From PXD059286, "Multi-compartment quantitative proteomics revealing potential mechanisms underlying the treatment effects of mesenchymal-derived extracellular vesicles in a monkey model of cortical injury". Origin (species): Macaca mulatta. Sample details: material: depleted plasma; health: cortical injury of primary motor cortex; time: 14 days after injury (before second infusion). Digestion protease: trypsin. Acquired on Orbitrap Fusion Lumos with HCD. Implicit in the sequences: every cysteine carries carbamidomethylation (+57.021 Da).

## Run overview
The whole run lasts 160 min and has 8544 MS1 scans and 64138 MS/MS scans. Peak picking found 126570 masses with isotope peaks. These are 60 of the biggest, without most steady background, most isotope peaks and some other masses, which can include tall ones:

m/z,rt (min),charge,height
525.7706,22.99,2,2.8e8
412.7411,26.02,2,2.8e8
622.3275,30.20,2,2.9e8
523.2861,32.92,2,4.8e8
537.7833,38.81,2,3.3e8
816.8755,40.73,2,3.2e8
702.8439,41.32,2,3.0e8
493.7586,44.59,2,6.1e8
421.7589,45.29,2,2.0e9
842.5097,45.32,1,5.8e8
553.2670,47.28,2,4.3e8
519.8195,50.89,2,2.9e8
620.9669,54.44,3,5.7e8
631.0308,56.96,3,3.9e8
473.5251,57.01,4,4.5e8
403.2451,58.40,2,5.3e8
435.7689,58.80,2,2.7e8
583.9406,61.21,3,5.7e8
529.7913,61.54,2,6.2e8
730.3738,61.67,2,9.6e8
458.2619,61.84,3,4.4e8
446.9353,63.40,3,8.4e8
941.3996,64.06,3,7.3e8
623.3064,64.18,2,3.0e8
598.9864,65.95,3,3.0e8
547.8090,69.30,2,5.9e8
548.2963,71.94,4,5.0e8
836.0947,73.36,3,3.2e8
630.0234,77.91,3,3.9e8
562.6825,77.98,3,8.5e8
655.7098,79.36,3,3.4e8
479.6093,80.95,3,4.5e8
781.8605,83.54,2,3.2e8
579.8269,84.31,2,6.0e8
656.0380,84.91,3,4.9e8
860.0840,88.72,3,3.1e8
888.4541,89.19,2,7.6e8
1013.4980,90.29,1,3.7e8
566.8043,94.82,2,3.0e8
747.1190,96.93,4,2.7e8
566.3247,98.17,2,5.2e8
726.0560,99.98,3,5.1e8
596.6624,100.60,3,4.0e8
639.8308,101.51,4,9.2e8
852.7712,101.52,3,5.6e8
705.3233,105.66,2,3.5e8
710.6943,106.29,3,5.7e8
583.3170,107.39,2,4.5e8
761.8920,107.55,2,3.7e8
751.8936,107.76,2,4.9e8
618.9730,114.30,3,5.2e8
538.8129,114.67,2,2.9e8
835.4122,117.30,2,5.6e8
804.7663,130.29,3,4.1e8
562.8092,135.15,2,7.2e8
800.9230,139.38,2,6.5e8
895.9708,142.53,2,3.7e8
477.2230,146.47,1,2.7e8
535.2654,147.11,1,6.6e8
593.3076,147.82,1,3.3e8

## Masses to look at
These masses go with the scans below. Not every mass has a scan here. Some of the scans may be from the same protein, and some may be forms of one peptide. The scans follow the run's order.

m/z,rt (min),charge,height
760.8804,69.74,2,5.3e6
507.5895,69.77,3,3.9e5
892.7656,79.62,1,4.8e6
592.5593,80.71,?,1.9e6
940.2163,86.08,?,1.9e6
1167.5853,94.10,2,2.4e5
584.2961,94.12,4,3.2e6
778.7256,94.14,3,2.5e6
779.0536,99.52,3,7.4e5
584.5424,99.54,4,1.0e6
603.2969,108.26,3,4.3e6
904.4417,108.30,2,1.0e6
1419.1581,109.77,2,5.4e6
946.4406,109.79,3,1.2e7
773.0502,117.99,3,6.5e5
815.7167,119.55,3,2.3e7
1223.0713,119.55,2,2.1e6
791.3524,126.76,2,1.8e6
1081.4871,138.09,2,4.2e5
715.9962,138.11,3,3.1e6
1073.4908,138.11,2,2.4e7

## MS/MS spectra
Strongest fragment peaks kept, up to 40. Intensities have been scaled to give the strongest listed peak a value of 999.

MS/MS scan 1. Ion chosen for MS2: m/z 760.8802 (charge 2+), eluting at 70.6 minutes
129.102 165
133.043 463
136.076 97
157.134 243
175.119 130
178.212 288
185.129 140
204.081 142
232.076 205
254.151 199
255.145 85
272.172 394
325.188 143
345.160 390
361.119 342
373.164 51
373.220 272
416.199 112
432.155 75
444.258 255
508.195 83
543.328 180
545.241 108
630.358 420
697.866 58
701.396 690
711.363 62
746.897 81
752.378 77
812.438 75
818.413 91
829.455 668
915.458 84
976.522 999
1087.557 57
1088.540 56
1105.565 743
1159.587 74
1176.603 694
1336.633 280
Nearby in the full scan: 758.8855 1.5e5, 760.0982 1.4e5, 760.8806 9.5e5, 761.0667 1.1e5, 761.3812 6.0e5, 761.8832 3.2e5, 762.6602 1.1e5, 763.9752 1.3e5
Ions assigned: Imm-C(cam) (133.04) | a2 (157.13) | y1 (175.12) | b2 (185.13) | int(CA-CO) (204.08) | int(CA) (232.08) | y2-NH3 (255.15) | y2 (272.17) | b3 (345.16) | int(CAE) (361.12) | y3 (373.22) | b4 (416.20) | y4 (444.26) | y5 (543.33) | b5 (545.24) | y6 (630.36) | y7 (701.40) | y8 (829.46) | y9 (976.52) | y10-H2O (1087.56) | y10-NH3 (1088.54) | y10 (1105.57) | y11-NH3 (1159.59) | y11 (1176.60) | y12 (1336.63)
Peptide: ALCAEFQASVATPR (prob. 99%)
Protein: Mannose-binding protein C (MBL2, A0A1D5R122)

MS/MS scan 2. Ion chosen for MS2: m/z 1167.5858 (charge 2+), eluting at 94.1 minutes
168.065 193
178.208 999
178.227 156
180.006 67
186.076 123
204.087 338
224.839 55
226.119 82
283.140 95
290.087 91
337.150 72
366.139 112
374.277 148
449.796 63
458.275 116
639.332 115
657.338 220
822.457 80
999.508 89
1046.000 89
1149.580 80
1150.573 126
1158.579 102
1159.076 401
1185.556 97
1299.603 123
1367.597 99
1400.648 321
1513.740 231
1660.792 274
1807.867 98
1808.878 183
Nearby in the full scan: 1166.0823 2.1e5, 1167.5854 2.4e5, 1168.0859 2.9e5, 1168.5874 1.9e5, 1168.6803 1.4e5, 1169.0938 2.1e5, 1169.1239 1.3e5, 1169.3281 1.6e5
Ions assigned: y3 (374.28) | b6-NH3 (657.34) | y8 (999.51) | p-H2O++ (1158.58) | p-NH3++ (1159.08) | y10 (1185.56) | y11 (1299.60) | y12 (1400.65) | y13 (1513.74) | y14 (1660.79) | y15 (1807.87) | y15 isotope (1808.88)
Peptide: QVGNKFFLTNGEMMTFDKVK (prob. 90%)
Protein: Mannose-binding protein C (MBL2, A0A1D5R122)

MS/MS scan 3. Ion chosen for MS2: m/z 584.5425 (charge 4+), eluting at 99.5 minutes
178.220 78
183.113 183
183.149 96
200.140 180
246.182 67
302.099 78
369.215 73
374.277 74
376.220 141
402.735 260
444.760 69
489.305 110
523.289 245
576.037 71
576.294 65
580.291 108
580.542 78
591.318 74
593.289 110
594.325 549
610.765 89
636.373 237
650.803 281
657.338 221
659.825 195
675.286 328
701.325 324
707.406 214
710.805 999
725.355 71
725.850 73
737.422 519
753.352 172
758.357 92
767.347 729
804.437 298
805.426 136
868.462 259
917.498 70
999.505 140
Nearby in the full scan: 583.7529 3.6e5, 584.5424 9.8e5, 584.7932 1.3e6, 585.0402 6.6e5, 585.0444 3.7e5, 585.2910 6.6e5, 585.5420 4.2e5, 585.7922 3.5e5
Ions assigned: a2 (200.14) | y2 (246.18) | int(N[Deamidated]GE) (302.10) | y6++ (369.22) | y3 (374.28) | y4 (489.31) | p-NH3++++ (580.29) | p-NH3++++ isotope (580.54) | y10++ (593.29) | y5 (636.37) | y11++ (650.80) | b6-NH3 (657.34) | b12-H2O++ (659.83) | y12++ (701.33) | b13-H2O++ (725.36) | y6 (737.42) | y7 (868.46) | b8-NH3 (917.50) | y8 (999.51)
Peptide: QVGNKFFLTN[Deamidated]GEMMTFDKVK (prob. 98%)
Protein: Mannose-binding protein C (MBL2, A0A1D5R122)

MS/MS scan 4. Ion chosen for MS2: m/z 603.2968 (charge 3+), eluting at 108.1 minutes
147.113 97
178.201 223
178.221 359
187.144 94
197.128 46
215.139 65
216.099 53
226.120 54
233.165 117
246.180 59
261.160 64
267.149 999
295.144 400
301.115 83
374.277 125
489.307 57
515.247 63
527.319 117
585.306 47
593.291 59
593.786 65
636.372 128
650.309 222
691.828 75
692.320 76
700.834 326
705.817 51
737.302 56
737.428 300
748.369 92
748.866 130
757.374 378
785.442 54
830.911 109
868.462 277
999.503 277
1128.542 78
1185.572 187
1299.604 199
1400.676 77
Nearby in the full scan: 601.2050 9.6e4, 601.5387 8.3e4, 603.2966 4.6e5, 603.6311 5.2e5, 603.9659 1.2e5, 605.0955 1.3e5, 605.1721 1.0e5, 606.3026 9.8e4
Against scan 2, the neutral mass is about 526.29 Da lighter. The peaks in common include that scan's y3, y8, y10, y11 and y12.
Ions assigned: y1 (147.11) | int(LT-CO) (187.14) | int(LT-H2O) (197.13) | int(LT) (215.14) | int(TN) (216.10) | int(FL-CO) (233.17) | y2 (246.18) | int(FL) (261.16) | a2 (267.15) | b2 (295.14) | int(NGE) (301.12) | y3 (374.28) | y4 (489.31) | y10++ (593.29) | y5 (636.37) | y11++ (650.31) | y12-H2O++ (691.83) | y12-NH3++ (692.32) | y12++ (700.83) | y6 (737.43) | y13-H2O++ (748.37) | y13-NH3++ (748.87) | y13++ (757.37) | y14++ (830.91) | y7 (868.46) | y8 (999.50) | y9 (1128.54) | y10 (1185.57) | y11 (1299.60) | y12 (1400.68)
Peptide: FFLTNGEMMTFDKVK (prob. 99%)
Protein: Mannose-binding protein C (MBL2, A0A1D5R122)

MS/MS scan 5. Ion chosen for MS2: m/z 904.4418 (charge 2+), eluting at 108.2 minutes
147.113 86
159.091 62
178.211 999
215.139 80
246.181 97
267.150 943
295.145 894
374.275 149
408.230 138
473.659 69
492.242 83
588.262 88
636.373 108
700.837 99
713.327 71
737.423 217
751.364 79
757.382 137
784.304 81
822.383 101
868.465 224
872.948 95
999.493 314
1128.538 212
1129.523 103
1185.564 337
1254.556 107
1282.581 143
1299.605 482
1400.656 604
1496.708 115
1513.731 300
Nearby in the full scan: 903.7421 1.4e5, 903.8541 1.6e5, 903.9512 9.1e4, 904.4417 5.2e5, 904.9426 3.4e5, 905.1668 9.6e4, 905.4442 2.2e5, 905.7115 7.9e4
The same neutral mass as scan 4, in a different charge state and at about the same time. Recurring here: that scan's y7, y8, y9, y10, y11, y12, y12++ and y13++.
Ions assigned: y1 (147.11) | int(LT) (215.14) | y2 (246.18) | a2 (267.15) | b2 (295.15) | y3 (374.28) | b3 (408.23) | y5 (636.37) | y12++ (700.84) | y6 (737.42) | y13++ (757.38) | b14-H2O++ (822.38) | y7 (868.47) | y8 (999.49) | y9 (1128.54) | y10 (1185.56) | y11-NH3 (1282.58) | y11 (1299.61) | y12 (1400.66) | y13-NH3 (1496.71) | y13 (1513.73)
Peptide: FFLTNGEMMTFDKVK (prob. 99%)
Protein: Mannose-binding protein C (MBL2, A0A1D5R122)

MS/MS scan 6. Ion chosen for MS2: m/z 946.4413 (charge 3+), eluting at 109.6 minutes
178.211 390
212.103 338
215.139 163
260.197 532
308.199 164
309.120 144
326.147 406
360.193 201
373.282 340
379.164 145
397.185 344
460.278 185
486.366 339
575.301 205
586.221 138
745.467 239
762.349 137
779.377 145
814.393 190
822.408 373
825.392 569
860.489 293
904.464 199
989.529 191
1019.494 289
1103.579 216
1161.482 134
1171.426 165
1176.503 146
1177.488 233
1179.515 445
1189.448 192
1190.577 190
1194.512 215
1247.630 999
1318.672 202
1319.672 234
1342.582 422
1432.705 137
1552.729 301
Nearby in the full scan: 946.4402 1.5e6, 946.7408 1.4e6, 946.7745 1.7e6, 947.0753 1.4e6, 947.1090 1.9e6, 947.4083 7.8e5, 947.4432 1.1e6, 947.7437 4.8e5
Ions assigned: int(PN) (212.10) | b2 (215.14) | y2 (260.20) | int(PNN) (326.15) | b3-H2O (360.19) | y3 (373.28) | int(YTN) (379.16) | int(PNNA) (397.19) | y4 (486.37) | y6 (745.47) | b6-NH3 (762.35) | b6 (779.38) | y15++ (822.41) | y7 (860.49) | y8 (989.53) | y9 (1103.58) | b10-H2O (1176.50) | b10-NH3 (1177.49) | b10 (1194.51) | y11 (1247.63) | y12 (1318.67) | y12 isotope (1319.67) | y13 (1432.71)
Peptide: LTYTNWNDGEPNNAGSNEDCVLLLK (prob. 99%)
Protein: Mannose-binding protein C (MBL2, A0A1D5R122)

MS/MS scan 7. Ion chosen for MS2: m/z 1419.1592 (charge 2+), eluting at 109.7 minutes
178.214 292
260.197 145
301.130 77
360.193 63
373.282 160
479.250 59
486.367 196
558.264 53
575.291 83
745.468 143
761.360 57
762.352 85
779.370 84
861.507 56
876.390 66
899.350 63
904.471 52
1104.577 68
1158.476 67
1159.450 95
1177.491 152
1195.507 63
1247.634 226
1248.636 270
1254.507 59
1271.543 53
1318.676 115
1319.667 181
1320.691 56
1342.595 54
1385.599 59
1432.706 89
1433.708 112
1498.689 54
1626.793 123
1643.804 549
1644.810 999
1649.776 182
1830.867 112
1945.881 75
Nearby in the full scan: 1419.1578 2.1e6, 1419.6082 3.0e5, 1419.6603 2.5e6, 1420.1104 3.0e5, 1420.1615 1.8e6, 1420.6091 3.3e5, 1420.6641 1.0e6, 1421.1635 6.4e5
Same neutral mass as scan 6, in a different charge state and at about the same time. The peaks in common include that scan's b6, y2, y3, y4, y6, y11, y12 and y13.
Ions assigned: y2 (260.20) | int(NW) (301.13) | b3-H2O (360.19) | y3 (373.28) | b4 (479.25) | y4 (486.37) | b5-H2O (575.29) | y6 (745.47) | b6-H2O (761.36) | b6-NH3 (762.35) | b6 (779.37) | b7-NH3 (876.39) | b10-NH3 (1177.49) | y11 (1247.63) | y11 isotope (1248.64) | y12 (1318.68) | y12 isotope (1319.67) | y13 (1432.71) | y13 isotope (1433.71) | y15-NH3 (1626.79) | y15 (1643.80) | y15 isotope (1644.81)
Peptide: LTYTNWNDGEPNNAGSNEDCVLLLK (prob. 90%)
Protein: Mannose-binding protein C (MBL2, A0A1D5R122)

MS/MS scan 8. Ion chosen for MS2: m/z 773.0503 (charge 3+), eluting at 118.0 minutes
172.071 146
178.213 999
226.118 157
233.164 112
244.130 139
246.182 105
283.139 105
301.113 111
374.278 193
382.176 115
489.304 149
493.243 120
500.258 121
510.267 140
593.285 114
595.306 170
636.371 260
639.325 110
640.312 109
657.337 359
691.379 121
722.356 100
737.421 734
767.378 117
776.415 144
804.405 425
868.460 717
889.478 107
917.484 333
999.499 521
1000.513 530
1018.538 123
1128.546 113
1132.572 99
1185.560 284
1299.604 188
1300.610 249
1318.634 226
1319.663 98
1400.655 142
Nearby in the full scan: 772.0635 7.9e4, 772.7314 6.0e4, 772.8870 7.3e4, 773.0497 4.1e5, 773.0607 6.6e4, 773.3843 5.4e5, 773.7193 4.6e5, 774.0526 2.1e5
Relative to scan 2, the neutral mass is about 17.03 Da lighter. The peaks in common include scan 2's y3, y8, y10, y11 and y12.
Ions assigned: int(GN) (172.07) | int(DK) (244.13) | y2 (246.18) | int(NGE) (301.11) | y3 (374.28) | b4 (382.18) | y4 (489.30) | b5-NH3 (493.24) | y8++ (500.26) | b5 (510.27) | y10++ (593.29) | b11++ (595.31) | y5 (636.37) | b6-H2O (639.33) | b6-NH3 (640.31) | b6 (657.34) | y6 (737.42) | p-NH3+++ (767.38) | a7 (776.42) | b7 (804.41) | y7 (868.46) | b8 (917.48) | y8 (999.50) | b9-H2O (1000.51) | b9 (1018.54) | y9 (1128.55) | b10 (1132.57) | y10 (1185.56) | y11 (1299.60) | y11 isotope (1300.61) | b12 (1318.63) | y12 (1400.66)
Peptide: [Gln->pyro-Glu]-QVGNKFFLTNGEMMTFDKVK (prob. 99%)
Protein: Mannose-binding protein C (MBL2, A0A1D5R122)

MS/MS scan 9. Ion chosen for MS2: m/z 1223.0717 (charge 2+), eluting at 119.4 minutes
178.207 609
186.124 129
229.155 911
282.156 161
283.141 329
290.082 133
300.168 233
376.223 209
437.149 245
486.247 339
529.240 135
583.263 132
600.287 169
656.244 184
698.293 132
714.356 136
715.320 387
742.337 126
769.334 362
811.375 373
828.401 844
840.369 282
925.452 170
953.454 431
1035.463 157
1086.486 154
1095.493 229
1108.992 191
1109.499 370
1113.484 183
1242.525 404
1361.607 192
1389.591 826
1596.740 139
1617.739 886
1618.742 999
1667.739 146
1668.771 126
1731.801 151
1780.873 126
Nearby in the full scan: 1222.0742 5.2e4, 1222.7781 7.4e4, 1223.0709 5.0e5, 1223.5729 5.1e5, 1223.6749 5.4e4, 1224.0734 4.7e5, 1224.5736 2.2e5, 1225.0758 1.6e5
Ions assigned: int(GK) (186.12) | y2 (229.16) | b3-H2O (282.16) | b3-NH3 (283.14) | int(CE) (290.08) | b3 (300.17) | y3 (376.22) | int(CEF) (437.15) | b4 (486.25) | int(WNDI) (529.24) | b5-NH3 (583.26) | b5 (600.29) | int(PCSSSH) (656.24) | b6-NH3 (698.29) | b6 (715.32) | b7-NH3 (811.38) | b7 (828.40) | b8 (925.45) | b18++ (1035.46) | b19++ (1108.99) | b19++ isotope (1109.50) | b11-NH3 (1242.53) | b14 (1596.74) | y14 (1617.74) | y14 isotope (1618.74) | b15 (1667.74) | b16 (1780.87)
Peptide: NGKWNDIPCSSSHLALCEFPI (prob. 99%)
Protein: Mannose-binding protein C (MBL2, A0A1D5R122)

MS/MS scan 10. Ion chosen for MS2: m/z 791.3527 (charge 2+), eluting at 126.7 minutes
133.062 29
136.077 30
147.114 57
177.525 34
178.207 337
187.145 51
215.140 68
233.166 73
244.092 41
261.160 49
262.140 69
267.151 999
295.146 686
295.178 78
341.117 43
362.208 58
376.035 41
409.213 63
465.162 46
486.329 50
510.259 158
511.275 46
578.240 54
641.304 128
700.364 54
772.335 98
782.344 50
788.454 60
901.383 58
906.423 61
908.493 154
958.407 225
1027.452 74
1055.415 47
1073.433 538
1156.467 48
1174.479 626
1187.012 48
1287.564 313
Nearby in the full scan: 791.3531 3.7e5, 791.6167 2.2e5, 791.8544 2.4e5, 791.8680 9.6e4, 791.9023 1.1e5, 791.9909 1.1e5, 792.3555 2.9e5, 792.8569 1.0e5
Against scan 4, the neutral mass is about 226.18 Da lighter. Shared peaks include scan 4's b2 and y1. Shifted by that mass: that scan's y11 to 1073.43 (y9 here), y12 to 1174.48 (y10 here).
Ions assigned: y1 (147.11) | int(LT-CO) (187.15) | int(LT) (215.14) | int(FL-CO) (233.17) | int(FL) (261.16) | y2 (262.14) | a2 (267.15) | b2 (295.15) | int(FLT) (362.21) | y3 (409.21) | y4 (510.26) | y5 (641.30) | y6 (772.34) | p-H2O++ (782.34) | y7 (901.38) | y8 (958.41) | b9-NH3 (1055.42) | y9 (1073.43) | b10-NH3 (1156.47) | y10 (1174.48) | y11 (1287.56)
Peptide: FFLTN[Deamidated]GEMMTFDK (prob. 99%)
Protein: Mannose-binding protein C (MBL2, A0A1D5R122)

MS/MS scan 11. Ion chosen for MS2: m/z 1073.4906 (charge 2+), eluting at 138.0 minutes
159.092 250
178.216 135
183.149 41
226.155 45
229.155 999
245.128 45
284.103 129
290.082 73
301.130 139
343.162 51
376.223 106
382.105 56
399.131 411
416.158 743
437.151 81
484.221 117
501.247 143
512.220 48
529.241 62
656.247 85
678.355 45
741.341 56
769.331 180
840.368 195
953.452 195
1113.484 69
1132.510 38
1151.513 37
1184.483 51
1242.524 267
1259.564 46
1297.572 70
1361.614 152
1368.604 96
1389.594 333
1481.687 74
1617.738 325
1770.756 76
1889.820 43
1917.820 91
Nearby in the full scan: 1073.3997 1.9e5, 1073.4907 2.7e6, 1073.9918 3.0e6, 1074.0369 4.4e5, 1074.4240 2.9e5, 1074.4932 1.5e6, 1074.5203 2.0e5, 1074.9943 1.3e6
Against scan 9, the neutral mass is about 299.16 Da lighter. Shared peaks include that scan's y2, y3 and y14. Moved by the same mass: scan 9's b5 to 301.13 (b2 here), b6 to 416.16 (b3 here), b7 to 529.24 (b4 here), b14 to 1297.57 (b11 here), b15 to 1368.60 (b12 here).
Ions assigned: Imm-W (159.09) | y2 (229.16) | int(FP) (245.13) | b2-NH3 (284.10) | int(CE) (290.08) | b2 (301.13) | int(NDI) (343.16) | y3 (376.22) | b3-NH3 (399.13) | b3 (416.16) | int(CEF) (437.15) | a4 (501.25) | b4-NH3 (512.22) | b4 (529.24) | int(PCSSSH) (656.25) | b13++ (741.34) | b10 (1184.48) | b11 (1297.57) | b12 (1368.60) | b13 (1481.69) | y14 (1617.74) | b15 (1770.76) | b16 (1917.82)
Peptide: WNDIPCSSSHLALCEFPI (prob. 99%)
Protein: Mannose-binding protein C (MBL2, A0A1D5R122)

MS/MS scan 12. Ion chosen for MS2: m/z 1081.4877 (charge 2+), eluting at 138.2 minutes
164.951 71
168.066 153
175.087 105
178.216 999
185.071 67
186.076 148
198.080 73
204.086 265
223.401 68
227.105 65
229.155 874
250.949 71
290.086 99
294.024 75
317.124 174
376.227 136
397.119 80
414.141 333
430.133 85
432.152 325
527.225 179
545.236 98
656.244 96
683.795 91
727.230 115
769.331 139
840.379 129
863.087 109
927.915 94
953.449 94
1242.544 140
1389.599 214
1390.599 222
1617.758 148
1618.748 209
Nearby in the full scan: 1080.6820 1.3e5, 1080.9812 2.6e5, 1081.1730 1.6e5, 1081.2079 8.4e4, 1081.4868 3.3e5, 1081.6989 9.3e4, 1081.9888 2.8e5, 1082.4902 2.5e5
Ions assigned: a1 (175.09) | y2 (229.16) | b2 (317.12) | y3 (376.23) | b3-H2O (414.14) | b3 (432.15) | b4-H2O (527.23) | b4 (545.24) | int(PCSSSH) (656.24) | b12-H2O++ (683.80) | y14 (1617.76) | y14 isotope (1618.75)
Peptide: W[Oxidation]NDIPCSSSHLALCEFPI (prob. 40%)
Protein: Mannose-binding protein C (MBL2, A0A1D5R122), if the peptide is right

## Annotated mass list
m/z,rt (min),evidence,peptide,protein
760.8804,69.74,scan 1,ALCAEFQASVATPR,MBL2
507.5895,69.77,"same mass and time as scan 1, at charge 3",ALCAEFQASVATPR,MBL2
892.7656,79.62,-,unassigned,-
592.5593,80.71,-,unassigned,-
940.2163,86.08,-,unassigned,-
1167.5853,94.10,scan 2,QVGNKFFLTNGEMMTFDKVK,MBL2
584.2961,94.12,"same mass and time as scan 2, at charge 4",QVGNKFFLTNGEMMTFDKVK,MBL2
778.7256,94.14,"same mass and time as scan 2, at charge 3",QVGNKFFLTNGEMMTFDKVK,MBL2
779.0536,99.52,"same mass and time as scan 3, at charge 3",QVGNKFFLTN[Deamidated]GEMMTFDKVK,MBL2
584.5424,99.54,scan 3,QVGNKFFLTN[Deamidated]GEMMTFDKVK,MBL2
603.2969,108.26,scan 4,FFLTNGEMMTFDKVK,MBL2
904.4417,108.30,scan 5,FFLTNGEMMTFDKVK,MBL2
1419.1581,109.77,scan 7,LTYTNWNDGEPNNAGSNEDCVLLLK,MBL2
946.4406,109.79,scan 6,LTYTNWNDGEPNNAGSNEDCVLLLK,MBL2
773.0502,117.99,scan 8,[Gln->pyro-Glu]-QVGNKFFLTNGEMMTFDKVK,MBL2
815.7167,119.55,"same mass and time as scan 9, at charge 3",NGKWNDIPCSSSHLALCEFPI,MBL2
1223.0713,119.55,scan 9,NGKWNDIPCSSSHLALCEFPI,MBL2
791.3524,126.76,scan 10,FFLTN[Deamidated]GEMMTFDK,MBL2
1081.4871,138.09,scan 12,W[Oxidation]NDIPCSSSHLALCEFPI (only a guess),"MBL2, if the peptide is right"
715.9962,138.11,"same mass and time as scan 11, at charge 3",WNDIPCSSSHLALCEFPI,MBL2
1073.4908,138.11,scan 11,WNDIPCSSSHLALCEFPI,MBL2

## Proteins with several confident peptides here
- Scans 1, 2, 3, 4, 5, 6, 7, 8, 9, 10 and 11: 7 peptides of Mannose-binding protein C (MBL2, A0A1D5R122). These scans cover residues 140-173 and 210-255 of its 255 residues. Scan 12 may belong here too.